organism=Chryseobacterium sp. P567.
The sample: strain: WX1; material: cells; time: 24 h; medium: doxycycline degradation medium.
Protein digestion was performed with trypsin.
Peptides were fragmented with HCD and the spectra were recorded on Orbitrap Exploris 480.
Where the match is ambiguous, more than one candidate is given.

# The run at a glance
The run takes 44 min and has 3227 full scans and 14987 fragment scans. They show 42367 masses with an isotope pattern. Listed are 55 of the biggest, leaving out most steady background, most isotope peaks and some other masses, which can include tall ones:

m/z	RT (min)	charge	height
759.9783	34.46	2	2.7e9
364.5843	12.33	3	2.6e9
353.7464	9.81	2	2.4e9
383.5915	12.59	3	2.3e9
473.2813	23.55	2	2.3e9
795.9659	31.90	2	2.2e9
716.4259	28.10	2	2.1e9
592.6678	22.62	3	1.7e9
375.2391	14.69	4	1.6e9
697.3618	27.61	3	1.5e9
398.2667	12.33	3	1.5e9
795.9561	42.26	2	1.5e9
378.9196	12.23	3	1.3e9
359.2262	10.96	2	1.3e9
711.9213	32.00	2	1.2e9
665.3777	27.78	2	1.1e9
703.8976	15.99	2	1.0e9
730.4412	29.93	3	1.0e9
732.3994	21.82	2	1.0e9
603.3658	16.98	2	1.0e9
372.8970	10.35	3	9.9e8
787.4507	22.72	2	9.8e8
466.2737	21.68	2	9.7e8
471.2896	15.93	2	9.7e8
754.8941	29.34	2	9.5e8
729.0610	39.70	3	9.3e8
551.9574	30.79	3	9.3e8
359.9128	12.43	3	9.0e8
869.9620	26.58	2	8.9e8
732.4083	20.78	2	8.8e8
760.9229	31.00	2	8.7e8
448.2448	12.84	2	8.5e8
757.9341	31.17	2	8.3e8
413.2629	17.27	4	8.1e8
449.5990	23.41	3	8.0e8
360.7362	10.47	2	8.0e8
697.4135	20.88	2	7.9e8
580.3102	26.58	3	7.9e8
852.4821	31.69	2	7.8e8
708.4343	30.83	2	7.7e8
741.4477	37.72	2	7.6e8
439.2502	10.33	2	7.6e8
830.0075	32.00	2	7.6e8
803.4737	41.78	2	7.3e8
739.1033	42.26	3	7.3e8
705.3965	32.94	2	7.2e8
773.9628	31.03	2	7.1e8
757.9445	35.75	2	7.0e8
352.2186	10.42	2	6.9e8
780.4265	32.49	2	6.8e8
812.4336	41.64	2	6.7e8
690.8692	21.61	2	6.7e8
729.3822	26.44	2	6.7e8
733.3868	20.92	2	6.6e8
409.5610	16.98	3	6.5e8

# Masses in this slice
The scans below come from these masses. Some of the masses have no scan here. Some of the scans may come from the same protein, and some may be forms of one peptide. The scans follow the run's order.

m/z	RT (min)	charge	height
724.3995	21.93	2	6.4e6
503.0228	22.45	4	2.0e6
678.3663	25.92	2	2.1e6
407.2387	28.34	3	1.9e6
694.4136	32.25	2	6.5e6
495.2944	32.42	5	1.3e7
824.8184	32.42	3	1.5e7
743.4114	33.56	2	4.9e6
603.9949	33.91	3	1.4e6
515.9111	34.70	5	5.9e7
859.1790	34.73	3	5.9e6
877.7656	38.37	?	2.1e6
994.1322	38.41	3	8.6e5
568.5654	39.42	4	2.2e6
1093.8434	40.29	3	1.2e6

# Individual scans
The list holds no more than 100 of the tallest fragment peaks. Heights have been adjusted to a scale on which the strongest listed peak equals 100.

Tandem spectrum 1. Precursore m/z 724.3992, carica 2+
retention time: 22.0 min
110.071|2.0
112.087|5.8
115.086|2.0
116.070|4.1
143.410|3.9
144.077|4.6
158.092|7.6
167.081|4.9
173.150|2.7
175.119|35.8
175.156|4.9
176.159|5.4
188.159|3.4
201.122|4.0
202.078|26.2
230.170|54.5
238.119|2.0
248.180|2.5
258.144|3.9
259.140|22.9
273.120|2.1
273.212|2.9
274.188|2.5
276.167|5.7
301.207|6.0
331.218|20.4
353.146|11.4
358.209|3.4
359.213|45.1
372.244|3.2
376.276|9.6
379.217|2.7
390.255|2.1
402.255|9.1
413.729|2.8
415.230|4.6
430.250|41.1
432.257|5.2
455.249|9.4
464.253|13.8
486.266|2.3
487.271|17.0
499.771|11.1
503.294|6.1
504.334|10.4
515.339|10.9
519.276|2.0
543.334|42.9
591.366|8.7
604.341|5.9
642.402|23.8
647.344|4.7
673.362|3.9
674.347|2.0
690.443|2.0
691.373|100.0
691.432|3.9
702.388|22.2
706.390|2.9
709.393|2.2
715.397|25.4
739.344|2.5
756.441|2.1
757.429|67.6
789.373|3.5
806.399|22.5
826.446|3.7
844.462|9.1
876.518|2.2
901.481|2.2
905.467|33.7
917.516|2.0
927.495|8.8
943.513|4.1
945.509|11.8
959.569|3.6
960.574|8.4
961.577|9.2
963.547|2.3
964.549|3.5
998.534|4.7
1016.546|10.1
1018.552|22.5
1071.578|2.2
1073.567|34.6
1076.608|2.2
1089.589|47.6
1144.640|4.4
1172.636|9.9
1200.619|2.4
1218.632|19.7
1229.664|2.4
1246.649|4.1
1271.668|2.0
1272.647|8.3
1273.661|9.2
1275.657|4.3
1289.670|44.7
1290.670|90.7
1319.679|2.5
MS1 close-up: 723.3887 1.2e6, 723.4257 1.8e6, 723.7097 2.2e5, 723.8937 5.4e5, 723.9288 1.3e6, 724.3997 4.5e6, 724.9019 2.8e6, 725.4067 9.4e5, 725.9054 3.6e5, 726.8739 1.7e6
Interpretation: [TMT6plex]-EAIVDSTAGVTR - 99%
Protein: GTPase Der (der, A0A411DK24, Chryseobacterium indologenes)
Ion assignments: 691.373: y7, 757.429: b5, 230.170: intact tag, 1089.589: y11, 359.213: b1, 543.334: b3, 430.250: b2, 175.119: y1, 1073.567: b9, 905.467: y9, 715.397: prec-H2O 2+, 642.402: b4, 259.140: y2-NH3, 806.399: y8, 1018.552: y10, 331.218: a1, 945.509: b7, 515.339: a3, 1016.546: b8, 1172.636: b10, 402.255: a2, 844.462: b6, 927.495: b7-H2O, 158.092: y1-NH3, 503.294: y5, 604.341: y6, 112.087: imm(R-NH3), 276.167: y2, 432.257: y4, 998.534: b8-H2O, 415.230: y4-NH3, 1144.640: a10, 201.122: VT internal, 673.362: y7-H2O, 258.144: GVT internal, 826.446: b6-H2O, 789.373: y8-NH3, 358.209: y3-NH3, 486.266: y5-NH3, 1071.578: y11-H2O, 917.516: a7, 674.347: y7-NH3

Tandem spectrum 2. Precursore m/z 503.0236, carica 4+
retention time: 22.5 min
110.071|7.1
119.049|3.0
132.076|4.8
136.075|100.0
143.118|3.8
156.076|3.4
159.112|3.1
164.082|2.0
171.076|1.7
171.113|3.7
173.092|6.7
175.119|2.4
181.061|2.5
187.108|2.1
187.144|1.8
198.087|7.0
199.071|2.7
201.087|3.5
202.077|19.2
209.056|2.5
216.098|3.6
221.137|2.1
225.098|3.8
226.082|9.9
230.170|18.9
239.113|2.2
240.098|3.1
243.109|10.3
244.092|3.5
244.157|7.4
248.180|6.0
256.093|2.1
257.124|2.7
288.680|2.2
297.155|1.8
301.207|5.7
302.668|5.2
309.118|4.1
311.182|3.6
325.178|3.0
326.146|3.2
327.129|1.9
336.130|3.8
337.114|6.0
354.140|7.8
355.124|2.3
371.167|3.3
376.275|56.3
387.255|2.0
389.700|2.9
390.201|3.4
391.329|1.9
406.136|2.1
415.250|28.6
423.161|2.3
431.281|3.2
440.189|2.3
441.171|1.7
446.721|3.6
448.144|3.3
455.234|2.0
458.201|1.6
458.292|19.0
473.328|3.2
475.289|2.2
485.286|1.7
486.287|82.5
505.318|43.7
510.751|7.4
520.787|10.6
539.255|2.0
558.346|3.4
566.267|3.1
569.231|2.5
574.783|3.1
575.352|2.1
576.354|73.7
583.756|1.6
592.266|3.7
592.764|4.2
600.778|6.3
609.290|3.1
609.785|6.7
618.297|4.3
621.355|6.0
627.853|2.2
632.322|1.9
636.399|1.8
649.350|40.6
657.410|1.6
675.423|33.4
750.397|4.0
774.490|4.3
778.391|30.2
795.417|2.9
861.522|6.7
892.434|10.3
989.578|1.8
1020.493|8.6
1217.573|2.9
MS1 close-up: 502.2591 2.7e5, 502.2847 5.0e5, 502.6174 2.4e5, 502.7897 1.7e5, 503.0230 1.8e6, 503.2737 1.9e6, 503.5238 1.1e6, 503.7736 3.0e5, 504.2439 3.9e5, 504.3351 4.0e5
Interpretation: [TMT6plex]-ANAYENQQSVVAEK[TMT6plex] - 99%
Protein: YjgP/YjgQ family permease (EU348_22075, A0A411DTJ8, Chryseobacterium indologenes)
Ion assignments: 136.075: imm(Y), 486.287: b3, 576.354: y3, 376.275: y1, 505.318: y2, 649.350: b4, 675.423: y4, 778.391: b5, 415.250: b2, 458.292: a3, 230.170: intact tag, 243.109: NQ internal, 892.434: b6, 226.082: EN-H2O internal, 1020.493: b7, 244.157: y2-H2O 2+, 198.087: QS-H2O internal, 173.092: AE-CO internal, 861.522: y6, 621.355: a4, 301.207: b1, 774.490: y5, 750.397: a5, 143.118: VA-CO internal, 171.113: VA internal, 216.098: QS internal, 244.092: EN internal, 201.087: AE internal, 558.346: y3-H2O, 371.167: NQQ internal, 159.112: SV-CO internal, 1217.573: b9-H2O, 257.124: QQ internal, 288.680: y3 2+, 187.108: SV internal, 387.255: a2, 632.322: b4-NH3, 989.578: y7, 458.201: NQQS internal, 657.410: y4-H2O

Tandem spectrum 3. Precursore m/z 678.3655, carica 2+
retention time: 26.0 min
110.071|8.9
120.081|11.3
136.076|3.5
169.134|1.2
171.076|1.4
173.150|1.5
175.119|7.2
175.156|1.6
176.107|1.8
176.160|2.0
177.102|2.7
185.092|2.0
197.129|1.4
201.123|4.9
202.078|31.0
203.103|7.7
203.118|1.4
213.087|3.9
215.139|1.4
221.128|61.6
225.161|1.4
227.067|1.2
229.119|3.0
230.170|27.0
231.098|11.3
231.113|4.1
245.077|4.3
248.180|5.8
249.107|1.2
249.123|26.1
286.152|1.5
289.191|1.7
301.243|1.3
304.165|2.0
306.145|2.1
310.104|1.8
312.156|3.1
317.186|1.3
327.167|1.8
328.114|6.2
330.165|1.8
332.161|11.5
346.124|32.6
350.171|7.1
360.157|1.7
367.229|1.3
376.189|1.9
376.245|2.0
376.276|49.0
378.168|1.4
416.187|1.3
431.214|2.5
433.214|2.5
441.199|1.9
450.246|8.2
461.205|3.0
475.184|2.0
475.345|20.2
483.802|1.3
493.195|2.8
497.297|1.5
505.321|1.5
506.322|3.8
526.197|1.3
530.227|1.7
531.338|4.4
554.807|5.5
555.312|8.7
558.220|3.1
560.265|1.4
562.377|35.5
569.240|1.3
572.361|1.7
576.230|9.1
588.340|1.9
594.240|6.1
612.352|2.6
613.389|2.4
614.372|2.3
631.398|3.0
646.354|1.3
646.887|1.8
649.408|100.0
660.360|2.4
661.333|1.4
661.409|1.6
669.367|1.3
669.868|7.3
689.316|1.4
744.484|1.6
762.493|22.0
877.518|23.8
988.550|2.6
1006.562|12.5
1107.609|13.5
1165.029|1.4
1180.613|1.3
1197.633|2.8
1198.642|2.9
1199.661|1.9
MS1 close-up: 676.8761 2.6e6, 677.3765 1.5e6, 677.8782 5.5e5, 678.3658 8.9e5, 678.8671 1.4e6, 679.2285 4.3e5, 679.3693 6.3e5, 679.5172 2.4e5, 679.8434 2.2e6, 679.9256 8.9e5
Interpretation: TFTEDISSVK[TMT6plex] - 99%
Protein: Metallophosphoesterase (EU348_14125, A0A411DPF9, Chryseobacterium indologenes)
Ion assignments: 649.408: y4, 221.128: a2, 376.276: y1, 562.377: y3, 346.124: TED internal, 230.170: intact tag, 249.123: b2, 877.518: y6, 762.493: y5, 475.345: y2, 1107.609: y8, 1006.562: y7, 332.161: b3-H2O, 231.098: TE internal, 120.081: imm(F), 576.230: b5-H2O, 203.103: TE-CO internal, 350.171: b3, 328.114: TED-H2O internal, 594.240: b5, 201.123: IS internal, 245.077: ED internal, 231.113: b2-H2O, 213.087: TE-H2O internal, 461.205: b4-H2O, 229.119: DI internal, 631.398: y4-H2O, 493.195: FTED internal, 988.550: y7-H2O, 360.157: FTE-H2O internal, 744.484: y5-H2O, 378.168: FTE internal, 689.316: b6-H2O, 669.367: prec-H2O 2+, 227.067: ED-H2O internal

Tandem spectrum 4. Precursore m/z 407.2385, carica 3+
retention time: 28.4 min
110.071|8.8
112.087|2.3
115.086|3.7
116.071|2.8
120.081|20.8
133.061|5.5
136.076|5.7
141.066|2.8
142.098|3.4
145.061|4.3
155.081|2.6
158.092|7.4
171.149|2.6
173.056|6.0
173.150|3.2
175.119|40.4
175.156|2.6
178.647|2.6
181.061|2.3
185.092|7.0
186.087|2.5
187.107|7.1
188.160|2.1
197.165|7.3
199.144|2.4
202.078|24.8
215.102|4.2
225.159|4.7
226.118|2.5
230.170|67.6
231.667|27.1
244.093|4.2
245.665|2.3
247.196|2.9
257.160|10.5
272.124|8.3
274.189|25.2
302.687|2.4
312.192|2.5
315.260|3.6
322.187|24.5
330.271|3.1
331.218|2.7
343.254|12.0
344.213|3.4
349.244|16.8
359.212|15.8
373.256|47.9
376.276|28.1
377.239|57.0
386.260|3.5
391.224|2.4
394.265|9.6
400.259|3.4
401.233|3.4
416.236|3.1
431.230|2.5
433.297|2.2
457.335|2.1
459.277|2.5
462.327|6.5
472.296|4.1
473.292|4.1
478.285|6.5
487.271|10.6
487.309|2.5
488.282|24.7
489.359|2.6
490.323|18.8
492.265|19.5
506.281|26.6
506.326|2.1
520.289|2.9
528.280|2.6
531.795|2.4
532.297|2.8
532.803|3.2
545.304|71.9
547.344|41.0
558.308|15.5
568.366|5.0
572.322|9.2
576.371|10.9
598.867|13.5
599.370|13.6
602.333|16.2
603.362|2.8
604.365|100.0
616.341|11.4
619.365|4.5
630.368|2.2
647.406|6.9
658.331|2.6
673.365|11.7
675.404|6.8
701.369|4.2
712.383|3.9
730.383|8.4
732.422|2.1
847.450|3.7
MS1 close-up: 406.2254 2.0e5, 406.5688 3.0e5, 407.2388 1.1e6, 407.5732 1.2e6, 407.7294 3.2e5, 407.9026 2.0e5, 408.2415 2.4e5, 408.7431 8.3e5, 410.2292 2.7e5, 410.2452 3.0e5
Interpretation: [TMT6plex]-FIGGAGDVVR - 99%
Protein: Alpha/beta hydrolase (EU348_06875, A0A411DKM3, Chryseobacterium indologenes)
Ion assignments: 604.365: b4, 545.304: y5, 230.170: intact tag, 377.239: b1, 373.256: y3, 547.344: b3, 175.119: y1, 274.189: y2, 488.282: y4, 120.081: imm(F), 490.323: b2, 349.244: a1, 673.365: y7, 616.341: y6, 576.371: a4, 257.160: y2-NH3, 730.383: y8, 272.124: GDV internal, 158.092: y1-NH3, 187.107: DV-CO internal, 647.406: a5, 675.404: b5, 462.327: a2, 173.056: GD internal, 145.061: GD-CO internal, 215.102: DV internal, 244.093: AGD internal, 847.450: b7, 401.233: prec-H2O 3+, 171.149: VV-CO internal, 528.280: y5-NH3, 186.087: GGA internal, 199.144: VV internal, 112.087: imm(R-NH3), 732.422: b6

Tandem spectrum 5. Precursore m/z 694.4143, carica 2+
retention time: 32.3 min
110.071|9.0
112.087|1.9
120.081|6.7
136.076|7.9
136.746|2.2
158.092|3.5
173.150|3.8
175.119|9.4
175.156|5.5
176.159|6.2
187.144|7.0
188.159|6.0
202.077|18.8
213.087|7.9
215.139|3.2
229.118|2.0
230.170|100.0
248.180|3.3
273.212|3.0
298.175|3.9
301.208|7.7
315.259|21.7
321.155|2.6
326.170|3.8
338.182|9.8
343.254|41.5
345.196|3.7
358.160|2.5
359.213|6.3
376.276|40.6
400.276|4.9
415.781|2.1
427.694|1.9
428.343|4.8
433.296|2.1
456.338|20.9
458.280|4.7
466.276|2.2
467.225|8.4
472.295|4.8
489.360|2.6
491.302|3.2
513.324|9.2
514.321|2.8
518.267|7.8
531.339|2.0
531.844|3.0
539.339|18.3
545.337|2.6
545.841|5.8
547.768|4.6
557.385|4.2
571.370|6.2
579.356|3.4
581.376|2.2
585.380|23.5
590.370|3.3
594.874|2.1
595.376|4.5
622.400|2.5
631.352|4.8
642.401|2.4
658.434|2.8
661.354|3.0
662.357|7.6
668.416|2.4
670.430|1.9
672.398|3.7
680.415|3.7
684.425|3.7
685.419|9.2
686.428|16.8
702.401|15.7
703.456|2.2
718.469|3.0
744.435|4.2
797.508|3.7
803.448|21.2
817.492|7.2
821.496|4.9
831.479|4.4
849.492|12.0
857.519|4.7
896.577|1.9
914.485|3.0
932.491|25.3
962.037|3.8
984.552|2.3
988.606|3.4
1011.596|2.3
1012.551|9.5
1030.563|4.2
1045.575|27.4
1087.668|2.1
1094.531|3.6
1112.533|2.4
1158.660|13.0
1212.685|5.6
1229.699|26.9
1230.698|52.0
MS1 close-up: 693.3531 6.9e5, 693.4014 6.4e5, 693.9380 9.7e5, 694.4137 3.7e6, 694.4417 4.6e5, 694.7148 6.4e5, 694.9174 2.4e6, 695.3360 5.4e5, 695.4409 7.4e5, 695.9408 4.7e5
Interpretation: [TMT6plex]-LIETYYK[TMT6plex] - 99%
Protein: Single-stranded-DNA-specific exonuclease RecJ (recJ, A0A1Z3W7H8, Chryseobacterium indologenes)
Ion assignments: 230.170: intact tag, 343.254: b1, 376.276: y1, 1045.575: y6, 932.491: y5, 585.380: b3, 315.259: a1, 803.448: y4, 456.338: b2, 539.339: y2, 686.428: b4, 702.401: y3, 849.492: b5, 1012.551: b6, 136.076: imm(Y), 821.496: a5, 428.343: a2, 831.479: b5-H2O, 557.385: a3, 914.485: y5-H2O, 658.434: a4, 668.416: b4-H2O

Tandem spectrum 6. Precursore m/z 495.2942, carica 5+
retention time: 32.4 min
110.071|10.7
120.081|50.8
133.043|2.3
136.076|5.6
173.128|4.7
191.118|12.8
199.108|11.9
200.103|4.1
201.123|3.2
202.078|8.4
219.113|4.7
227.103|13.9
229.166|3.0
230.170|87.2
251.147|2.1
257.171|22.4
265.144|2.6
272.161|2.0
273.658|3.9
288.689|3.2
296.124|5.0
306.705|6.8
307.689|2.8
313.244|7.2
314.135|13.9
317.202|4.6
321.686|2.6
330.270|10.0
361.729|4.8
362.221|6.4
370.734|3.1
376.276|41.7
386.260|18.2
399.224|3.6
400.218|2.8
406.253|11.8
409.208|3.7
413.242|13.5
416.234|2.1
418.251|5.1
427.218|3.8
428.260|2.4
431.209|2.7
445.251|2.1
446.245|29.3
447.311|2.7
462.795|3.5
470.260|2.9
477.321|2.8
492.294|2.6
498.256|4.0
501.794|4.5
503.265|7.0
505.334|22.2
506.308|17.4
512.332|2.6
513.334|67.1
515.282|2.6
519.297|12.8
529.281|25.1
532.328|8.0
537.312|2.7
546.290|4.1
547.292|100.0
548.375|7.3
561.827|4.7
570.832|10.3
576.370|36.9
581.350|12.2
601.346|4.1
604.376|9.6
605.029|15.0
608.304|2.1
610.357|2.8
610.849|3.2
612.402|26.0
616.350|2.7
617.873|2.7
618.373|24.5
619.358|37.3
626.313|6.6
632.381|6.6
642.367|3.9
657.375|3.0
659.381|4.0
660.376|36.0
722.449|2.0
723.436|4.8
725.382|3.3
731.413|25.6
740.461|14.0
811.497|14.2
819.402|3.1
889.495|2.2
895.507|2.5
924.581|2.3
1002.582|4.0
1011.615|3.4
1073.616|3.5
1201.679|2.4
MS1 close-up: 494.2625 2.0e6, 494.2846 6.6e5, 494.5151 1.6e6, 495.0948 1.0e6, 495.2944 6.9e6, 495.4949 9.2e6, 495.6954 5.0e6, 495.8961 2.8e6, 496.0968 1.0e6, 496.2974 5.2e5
Interpretation: [TMT6plex]-SETIAFK[TMT6plex]PESLAQVHK[TMT6plex] - 99%
Protein: NAD(P)H-dependent oxidoreductase subunit E (EU348_14195, A0A411DPP5, Chryseobacterium indologenes)
Ion assignments: 547.292: b3, 230.170: intact tag, 513.334: y2, 120.081: imm(F), 376.276: y1, 619.358: y9 2+, 576.370: AFK[TMT6plex] internal, 660.376: b4, 446.245: b2, 612.402: y3, 731.413: b5, 529.281: b3-H2O, 618.373: b7 2+, 257.171: y2 2+, 505.334: FK[TMT6plex] internal, 506.308: y7 2+, 605.029: y12 3+, 811.497: y5, 740.461: y4, 227.103: PE internal, 314.135: PES internal, 413.242: y9 3+, 191.118: AF-CO internal, 519.297: a3, 581.350: y11 3+, 199.108: PE-CO internal, 406.253: y5 2+, 110.071: imm(H), 570.832: y8 2+, 532.328: y10 3+, 306.705: y3 2+, 632.381: a4, 626.313: PESLAQ internal, 362.221: y4-NH3 2+, 418.251: a2, 296.124: PES-H2O internal, 723.436: y4-NH3, 561.827: y8-H2O 2+, 173.128: SL-CO internal, 219.113: AF internal, 317.202: b1, 200.103: AQ internal, 498.256: PESLA internal, 642.367: b4-H2O, 427.218: PESL internal, 462.795: y6 2+, 1011.615: y7, 201.123: SL internal, 610.849: y9-NH3 2+, 370.734: y4 2+, 400.218: SLAQ internal, 610.357: y9-H2O 2+, 924.581: y6, 272.161: SLA internal, 722.449: y4-H2O

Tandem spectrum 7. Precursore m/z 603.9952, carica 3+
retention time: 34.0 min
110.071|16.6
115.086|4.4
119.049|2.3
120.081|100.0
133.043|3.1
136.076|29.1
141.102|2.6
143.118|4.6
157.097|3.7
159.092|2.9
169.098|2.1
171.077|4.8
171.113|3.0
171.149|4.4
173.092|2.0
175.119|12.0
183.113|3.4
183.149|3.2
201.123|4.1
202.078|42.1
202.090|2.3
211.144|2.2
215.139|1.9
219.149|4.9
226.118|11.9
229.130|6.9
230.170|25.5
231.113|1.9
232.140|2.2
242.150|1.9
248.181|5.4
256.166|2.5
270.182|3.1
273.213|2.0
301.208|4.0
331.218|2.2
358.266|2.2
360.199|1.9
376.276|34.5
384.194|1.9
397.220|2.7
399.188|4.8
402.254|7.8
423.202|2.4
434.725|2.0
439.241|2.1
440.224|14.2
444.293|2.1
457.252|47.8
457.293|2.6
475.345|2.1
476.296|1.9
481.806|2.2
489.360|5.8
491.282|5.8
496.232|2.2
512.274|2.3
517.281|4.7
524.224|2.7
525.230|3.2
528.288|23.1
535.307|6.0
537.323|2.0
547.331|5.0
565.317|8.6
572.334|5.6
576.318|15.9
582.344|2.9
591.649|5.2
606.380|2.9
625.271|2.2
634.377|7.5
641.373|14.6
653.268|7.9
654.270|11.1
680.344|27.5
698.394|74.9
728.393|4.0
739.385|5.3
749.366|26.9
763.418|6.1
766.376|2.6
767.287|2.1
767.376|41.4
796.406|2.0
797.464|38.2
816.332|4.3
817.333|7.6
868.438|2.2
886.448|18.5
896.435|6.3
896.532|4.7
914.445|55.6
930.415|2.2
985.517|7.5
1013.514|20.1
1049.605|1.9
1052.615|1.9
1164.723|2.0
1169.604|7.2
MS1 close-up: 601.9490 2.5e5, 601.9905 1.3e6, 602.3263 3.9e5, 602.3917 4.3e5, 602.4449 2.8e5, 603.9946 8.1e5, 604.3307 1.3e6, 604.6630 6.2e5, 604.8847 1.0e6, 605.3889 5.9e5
Interpretation: [TMT6plex]-ATYN[Deamidated]SFVVGLAPQGR - 99%
Protein: DUF2931 family protein (EU348_04375, A0A411DJF2, Chryseobacterium indologenes)
Ion assignments: 120.081: imm(F), 698.394: y7, 914.445: b6, 457.252: y4, 767.376: b5, 797.464: y8, 136.076: imm(Y), 680.344: b4, 749.366: b5-H2O, 230.170: intact tag, 528.288: y5, 1013.514: b7, 886.448: a6, 641.373: y6, 440.224: y4-NH3, 175.119: y1, 226.118: PQ internal, 565.317: b3, 402.254: b2, 985.517: a7, 1169.604: b9, 229.130: y4 2+, 896.435: b6-H2O, 739.385: a5, 896.532: y9, 143.118: GL-CO internal, 301.208: b1, 157.097: VG internal, 270.182: VGL internal, 171.113: GL internal, 141.102: AP-CO internal, 256.166: VVG internal, 232.140: y2, 169.098: AP internal, 439.241: y4-H2O, 273.213: a1, 537.323: a3, 360.199: y3, 242.150: GLA internal

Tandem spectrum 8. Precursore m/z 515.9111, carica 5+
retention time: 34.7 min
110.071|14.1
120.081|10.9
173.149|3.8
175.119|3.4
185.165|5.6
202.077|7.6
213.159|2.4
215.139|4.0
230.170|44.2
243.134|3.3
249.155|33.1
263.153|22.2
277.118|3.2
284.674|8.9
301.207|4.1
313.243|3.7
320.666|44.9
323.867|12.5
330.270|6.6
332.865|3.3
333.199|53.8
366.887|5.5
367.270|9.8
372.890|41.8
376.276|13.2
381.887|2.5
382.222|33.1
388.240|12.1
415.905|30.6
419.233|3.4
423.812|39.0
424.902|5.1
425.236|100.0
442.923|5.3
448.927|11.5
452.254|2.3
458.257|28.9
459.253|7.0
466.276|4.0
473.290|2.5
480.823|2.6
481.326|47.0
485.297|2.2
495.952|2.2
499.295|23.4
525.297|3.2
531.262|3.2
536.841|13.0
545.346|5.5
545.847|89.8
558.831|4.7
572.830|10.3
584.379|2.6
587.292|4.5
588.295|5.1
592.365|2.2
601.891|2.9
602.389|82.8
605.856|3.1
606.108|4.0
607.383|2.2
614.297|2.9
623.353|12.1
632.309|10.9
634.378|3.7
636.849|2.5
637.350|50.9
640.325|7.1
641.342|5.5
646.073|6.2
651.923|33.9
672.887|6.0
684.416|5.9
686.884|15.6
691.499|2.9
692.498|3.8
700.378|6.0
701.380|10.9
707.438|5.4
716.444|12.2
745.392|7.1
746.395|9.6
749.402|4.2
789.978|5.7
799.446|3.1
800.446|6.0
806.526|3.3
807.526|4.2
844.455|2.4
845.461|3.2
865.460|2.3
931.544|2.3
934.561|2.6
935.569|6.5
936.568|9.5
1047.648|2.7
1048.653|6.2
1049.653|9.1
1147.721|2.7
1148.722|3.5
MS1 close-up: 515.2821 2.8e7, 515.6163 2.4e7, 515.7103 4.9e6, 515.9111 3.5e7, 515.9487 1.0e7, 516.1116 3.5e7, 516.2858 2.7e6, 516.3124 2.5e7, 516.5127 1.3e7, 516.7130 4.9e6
Interpretation: [TMT6plex]-ASHDK[TMT6plex]FEVLEDLK[TMT6plex]K[TMT6plex] - 99%
Protein: PA2169 family four-helix-bundle protein (EU348_09860, A0A411DMF9, Chryseobacterium indologenes)
Ion assignments: 425.236: b7 3+, 545.847: y5 2+, 602.389: y6 2+, 333.199: b5 3+, 637.350: b7 2+, 481.326: y4 2+, 320.666: b4 2+, 230.170: intact tag, 423.812: y3 2+, 651.923: y7 2+, 382.222: b6 3+, 458.257: b8 3+, 499.295: b5 2+, 263.153: b3 2+, 686.884: b8 2+, 110.071: imm(H), 376.276: y1, 536.841: y5-H2O 2+, 716.444: y8 2+, 388.240: b2, 120.081: imm(F), 572.830: b6 2+, 367.270: y2 2+, 640.325: b4, 646.073: y10 3+, 684.416: y11 3+, 789.978: y9 2+, 185.165: VL-CO internal, 707.438: y8-H2O 2+, 749.402: DK[TMT6plex]FE internal, 301.207: b1, 215.139: LE-CO internal, 634.378: K[TMT6plex]FE internal, 243.134: LE internal, 277.118: FE internal, 525.297: b3, 473.290: DK[TMT6plex] internal, 213.159: VL internal, 865.460: b11 2+, 495.952: b9 3+

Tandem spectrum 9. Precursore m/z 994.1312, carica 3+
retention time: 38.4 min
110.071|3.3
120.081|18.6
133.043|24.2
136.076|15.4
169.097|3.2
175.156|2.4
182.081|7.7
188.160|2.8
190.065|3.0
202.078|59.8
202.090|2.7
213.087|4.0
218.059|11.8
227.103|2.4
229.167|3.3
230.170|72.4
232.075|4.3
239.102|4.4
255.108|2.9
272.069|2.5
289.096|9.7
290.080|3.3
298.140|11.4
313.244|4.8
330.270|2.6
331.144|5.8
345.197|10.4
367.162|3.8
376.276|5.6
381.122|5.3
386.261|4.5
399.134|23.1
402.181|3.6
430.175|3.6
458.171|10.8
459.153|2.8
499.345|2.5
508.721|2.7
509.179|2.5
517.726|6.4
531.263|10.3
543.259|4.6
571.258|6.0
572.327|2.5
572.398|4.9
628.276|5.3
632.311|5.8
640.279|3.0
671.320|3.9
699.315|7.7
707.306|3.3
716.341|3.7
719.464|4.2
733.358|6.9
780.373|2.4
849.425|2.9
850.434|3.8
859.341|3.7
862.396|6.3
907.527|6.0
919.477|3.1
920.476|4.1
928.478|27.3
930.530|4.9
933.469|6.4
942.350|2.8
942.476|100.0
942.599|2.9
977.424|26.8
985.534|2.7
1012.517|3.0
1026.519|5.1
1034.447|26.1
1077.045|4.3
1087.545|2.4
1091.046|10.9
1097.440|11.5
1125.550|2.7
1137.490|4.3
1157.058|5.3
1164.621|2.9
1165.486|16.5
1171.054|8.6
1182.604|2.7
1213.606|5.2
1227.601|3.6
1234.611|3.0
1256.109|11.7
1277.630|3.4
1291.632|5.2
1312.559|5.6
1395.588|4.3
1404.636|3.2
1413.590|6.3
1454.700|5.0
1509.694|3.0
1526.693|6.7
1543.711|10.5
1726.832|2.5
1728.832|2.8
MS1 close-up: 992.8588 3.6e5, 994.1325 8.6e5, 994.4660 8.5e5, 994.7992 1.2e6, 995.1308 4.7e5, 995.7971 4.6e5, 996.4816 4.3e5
Interpretation: [TMT6plex]-DGETTEDGMFTLK[TMT6plex]PAEC[Carbamidomethyl]LGAC[Carbamidomethyl]GY - 99%
Protein: NAD(P)H-dependent oxidoreductase subunit E (EU348_14195, A0A411DPP5, Chryseobacterium indologenes)
Ion assignments: 942.476: b13 2+, 230.170: intact tag, 977.424: b7, 1034.447: b8, 133.043: imm(C(cam)), 399.134: y3, 120.081: imm(F), 1165.486: b9, 136.076: imm(Y), 218.059: C[Carbamidomethyl]G internal, 1256.109: b19 2+, 1097.440: y10, 298.140: PAE internal, 1091.046: b16 2+, 458.171: PAEC[Carbamidomethyl] internal, 345.197: b1, 531.263: b3, 289.096: GAC[Carbamidomethyl] internal, 1171.054: b17 2+, 182.081: y1, 733.358: b5, 1526.693: b12, 933.469: b13-H2O 2+, 1413.590: b11, 862.396: b6, 571.258: PAEC[Carbamidomethyl]L internal, 331.144: C[Carbamidomethyl]LG internal, 632.311: b4, 1312.559: b10, 381.122: y3-H2O, 628.276: PAEC[Carbamidomethyl]LG internal, 1291.632: b20 2+, 1026.519: b15 2+, 1454.700: y11, 572.398: TLK[TMT6plex] internal, 239.102: y2, 1137.490: a9, 232.075: AC[Carbamidomethyl] internal, 1395.588: b11-H2O, 719.464: FTLK[TMT6plex] internal, 1227.601: b18 2+, 402.181: C[Carbamidomethyl]LGA internal, 290.080: EC[Carbamidomethyl] internal, 169.097: PA internal, 640.279: y6, 190.065: C[Carbamidomethyl]G-CO internal, 272.069: EC[Carbamidomethyl]-H2O internal

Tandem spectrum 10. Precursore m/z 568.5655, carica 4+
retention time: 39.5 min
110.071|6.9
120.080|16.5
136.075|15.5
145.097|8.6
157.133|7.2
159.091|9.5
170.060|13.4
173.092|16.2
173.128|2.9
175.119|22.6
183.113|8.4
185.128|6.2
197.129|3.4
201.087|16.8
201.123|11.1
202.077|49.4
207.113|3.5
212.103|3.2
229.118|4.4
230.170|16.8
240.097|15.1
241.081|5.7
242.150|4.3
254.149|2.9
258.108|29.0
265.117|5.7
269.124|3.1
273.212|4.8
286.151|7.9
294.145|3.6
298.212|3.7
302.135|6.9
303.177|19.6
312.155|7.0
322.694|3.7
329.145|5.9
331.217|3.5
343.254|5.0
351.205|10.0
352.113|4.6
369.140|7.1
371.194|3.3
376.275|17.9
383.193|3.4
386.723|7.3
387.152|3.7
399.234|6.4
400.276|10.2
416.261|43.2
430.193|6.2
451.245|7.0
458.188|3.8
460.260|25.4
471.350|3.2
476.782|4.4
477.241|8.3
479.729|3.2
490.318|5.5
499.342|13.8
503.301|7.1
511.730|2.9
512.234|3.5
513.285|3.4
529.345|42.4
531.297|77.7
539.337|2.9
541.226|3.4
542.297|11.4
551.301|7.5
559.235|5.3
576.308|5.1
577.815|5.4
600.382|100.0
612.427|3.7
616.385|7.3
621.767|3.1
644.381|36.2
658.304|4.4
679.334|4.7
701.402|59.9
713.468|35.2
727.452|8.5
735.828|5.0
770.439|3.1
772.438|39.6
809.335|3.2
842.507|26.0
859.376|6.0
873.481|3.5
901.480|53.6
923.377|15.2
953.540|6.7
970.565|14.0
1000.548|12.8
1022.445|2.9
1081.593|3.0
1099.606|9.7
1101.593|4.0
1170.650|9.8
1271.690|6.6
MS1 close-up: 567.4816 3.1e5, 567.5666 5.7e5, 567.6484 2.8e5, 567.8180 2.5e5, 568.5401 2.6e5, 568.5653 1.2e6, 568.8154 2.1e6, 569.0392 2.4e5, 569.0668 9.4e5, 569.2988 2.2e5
Interpretation: [TMT6plex]-TEAIGAEVTAEQEIAILQR - 99%
Protein: GatB/YqeY domain-containing protein (EU348_19545, A0A411DSA0, Chryseobacterium indologenes)
Ion assignments: 600.382: y5, 531.297: b3, 701.402: b5, 901.480: b7, 416.261: y3, 529.345: y4, 772.438: b6, 644.381: b4, 713.468: y6, 258.108: EQ internal, 842.507: y7, 460.260: b2, 175.119: y1, 303.177: y2, 230.170: intact tag, 201.087: EA internal, 173.092: TA internal, 240.097: EQ-H2O internal, 970.565: y8, 1000.548: b8, 201.123: VT internal, 1170.650: y10, 1099.606: y9, 145.097: TA-CO internal, 183.113: VT-H2O internal, 286.151: y2-NH3, 616.385: a4, 157.133: AI-CO internal, 369.140: EQE-H2O internal, 503.301: a3, 302.135: TAE internal, 953.540: y8-NH3, 1271.690: y11, 399.234: y3-NH3, 185.128: AI internal, 430.193: TAEQ internal, 329.145: AEQ internal, 476.782: y8-H2O 2+, 229.118: EV internal, 242.150: LQ internal, 1101.593: b9, 458.188: AEQE internal, 387.152: EQE internal, 298.212: IAI internal, 873.481: a7, 331.217: b1, 513.285: b3-H2O, 371.194: QEI internal, 1081.593: y9-H2O, 173.128: VT-CO internal

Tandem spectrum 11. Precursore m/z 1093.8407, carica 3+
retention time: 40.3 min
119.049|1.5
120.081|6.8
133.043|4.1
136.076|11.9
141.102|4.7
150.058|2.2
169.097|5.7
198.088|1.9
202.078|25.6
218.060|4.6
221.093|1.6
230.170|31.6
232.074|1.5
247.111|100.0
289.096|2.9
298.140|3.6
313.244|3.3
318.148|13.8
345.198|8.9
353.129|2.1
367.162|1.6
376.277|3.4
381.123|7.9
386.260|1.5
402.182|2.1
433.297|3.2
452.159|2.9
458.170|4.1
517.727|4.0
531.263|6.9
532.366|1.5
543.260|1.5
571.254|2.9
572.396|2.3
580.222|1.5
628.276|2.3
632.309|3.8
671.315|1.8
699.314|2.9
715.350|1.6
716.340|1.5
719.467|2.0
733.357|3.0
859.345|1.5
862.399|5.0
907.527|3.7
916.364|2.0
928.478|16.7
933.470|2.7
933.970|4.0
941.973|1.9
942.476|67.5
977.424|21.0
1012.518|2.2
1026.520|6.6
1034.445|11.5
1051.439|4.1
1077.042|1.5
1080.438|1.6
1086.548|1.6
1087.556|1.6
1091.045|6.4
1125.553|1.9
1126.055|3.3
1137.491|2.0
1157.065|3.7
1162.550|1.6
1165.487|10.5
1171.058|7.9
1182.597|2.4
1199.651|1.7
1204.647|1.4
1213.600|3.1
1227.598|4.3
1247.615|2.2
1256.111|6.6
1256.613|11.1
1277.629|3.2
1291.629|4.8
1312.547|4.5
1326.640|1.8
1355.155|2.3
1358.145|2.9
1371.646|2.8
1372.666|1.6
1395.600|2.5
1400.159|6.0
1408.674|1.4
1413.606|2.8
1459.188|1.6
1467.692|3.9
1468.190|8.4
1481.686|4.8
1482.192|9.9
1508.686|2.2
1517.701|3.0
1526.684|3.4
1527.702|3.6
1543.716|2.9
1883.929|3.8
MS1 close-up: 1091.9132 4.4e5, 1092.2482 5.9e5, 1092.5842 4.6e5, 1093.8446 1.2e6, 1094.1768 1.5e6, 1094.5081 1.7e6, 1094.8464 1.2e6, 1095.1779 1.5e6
Against scan 9, the neutral mass is about 299.13 Da heavier. The peaks in common include scan 9's b12, b13 2+, b15 2+, b16 2+, b17 2+, b18 2+, b19 2+ and b20 2+.
Interpretation: [TMT6plex]-DGETTEDGMFTLK[TMT6plex]PAEC[Carbamidomethyl]LGAC[Carbamidomethyl]GYAPM - 99%
Protein: NAD(P)H-dependent oxidoreductase subunit E (EU348_14195, A0A411DPP5, Chryseobacterium indologenes)
Ion assignments: 247.111: y2, 942.476: b13 2+, 230.170: intact tag, 977.424: b7, 318.148: y3, 136.076: imm(Y), 1034.445: b8, 1256.613: b19 2+ M+1, 1165.487: b9, 1482.192: b23 2+ M+1, 345.198: b1, 381.123: C[Carbamidomethyl]GY internal, 1171.058: b17 2+, 531.263: b3, 120.081: imm(F), 1256.111: b19 2+, 1026.520: b15 2+, 1091.045: b16 2+, 1400.159: b22 2+, 169.097: PA internal, 862.399: b6, 1291.629: b20 2+, 1481.686: b23 2+, 141.102: PA-CO internal, 218.060: C[Carbamidomethyl]G internal, 1312.547: b10, 1227.598: b18 2+, 458.170: PAEC[Carbamidomethyl] internal, 133.043: imm(C(cam)), 933.970: b13-H2O 2+ M+1, 632.309: b4, 298.140: PAE internal, 1526.684: b12, 733.357: b5, 289.096: GAC[Carbamidomethyl] internal, 571.254: PAEC[Carbamidomethyl]L internal, 452.159: AC[Carbamidomethyl]GY internal, 1371.646: b21 2+, 1413.606: b11, 933.470: b13-H2O 2+, 1395.600: b11-H2O, 628.276: PAEC[Carbamidomethyl]LG internal, 572.396: TLK[TMT6plex] internal, 150.058: y1, 1508.686: b12-H2O, 402.182: C[Carbamidomethyl]LGA internal, 1137.491: a9, 719.467: FTLK[TMT6plex] internal, 221.093: GY internal, 1162.550: b17-NH3 2+, 715.350: b5-H2O, 232.074: AC[Carbamidomethyl] internal

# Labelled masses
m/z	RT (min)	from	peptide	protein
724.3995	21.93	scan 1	[TMT6plex]-EAIVDSTAGVTR	der
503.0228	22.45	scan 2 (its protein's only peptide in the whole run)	[TMT6plex]-ANAYENQQSVVAEK[TMT6plex]	YjgP/YjgQ family permease (A0A411DTJ8) (rests on one peptide)
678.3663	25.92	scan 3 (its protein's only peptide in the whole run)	TFTEDISSVK[TMT6plex]	Metallophosphoesterase (A0A411DPF9) (rests on one peptide)
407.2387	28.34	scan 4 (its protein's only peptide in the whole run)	[TMT6plex]-FIGGAGDVVR	Alpha/beta hydrolase (A0A411DKM3) (rests on one peptide)
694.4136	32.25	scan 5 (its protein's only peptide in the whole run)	[TMT6plex]-LIETYYK[TMT6plex]	recJ (rests on one peptide)
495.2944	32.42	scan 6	[TMT6plex]-SETIAFK[TMT6plex]PESLAQVHK[TMT6plex]	NAD(P)H-dependent oxidoreductase subunit E (A0A411DPP5)
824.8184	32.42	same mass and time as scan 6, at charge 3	[TMT6plex]-SETIAFK[TMT6plex]PESLAQVHK[TMT6plex]	NAD(P)H-dependent oxidoreductase subunit E (A0A411DPP5)
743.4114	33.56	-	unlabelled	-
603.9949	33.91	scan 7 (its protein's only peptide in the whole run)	[TMT6plex]-ATYN[Deamidated]SFVVGLAPQGR	DUF2931 family protein (A0A411DJF2) (rests on one peptide)
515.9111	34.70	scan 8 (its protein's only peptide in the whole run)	[TMT6plex]-ASHDK[TMT6plex]FEVLEDLK[TMT6plex]K[TMT6plex]	PA2169 family four-helix-bundle protein (A0A411DMF9) (rests on one peptide)
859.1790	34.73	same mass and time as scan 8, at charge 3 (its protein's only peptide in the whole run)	[TMT6plex]-ASHDK[TMT6plex]FEVLEDLK[TMT6plex]K[TMT6plex]	PA2169 family four-helix-bundle protein (A0A411DMF9) (rests on one peptide)
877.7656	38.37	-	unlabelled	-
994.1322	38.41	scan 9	[TMT6plex]-DGETTEDGMFTLK[TMT6plex]PAEC[Carbamidomethyl]LGAC[Carbamidomethyl]GY	NAD(P)H-dependent oxidoreductase subunit E (A0A411DPP5)
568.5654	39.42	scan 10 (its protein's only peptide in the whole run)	[TMT6plex]-TEAIGAEVTAEQEIAILQR	GatB/YqeY domain-containing protein (A0A411DSA0) (rests on one peptide)
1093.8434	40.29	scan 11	[TMT6plex]-DGETTEDGMFTLK[TMT6plex]PAEC[Carbamidomethyl]LGAC[Carbamidomethyl]GYAPM	NAD(P)H-dependent oxidoreductase subunit E (A0A411DPP5)

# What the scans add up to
- Scans 6, 9 and 11: 3 peptides of NAD(P)H-dependent oxidoreductase subunit E (EU348_14195, A0A411DPP5, Chryseobacterium indologenes). These scans cover residues 2-17 and 113-138 of its 169 residues.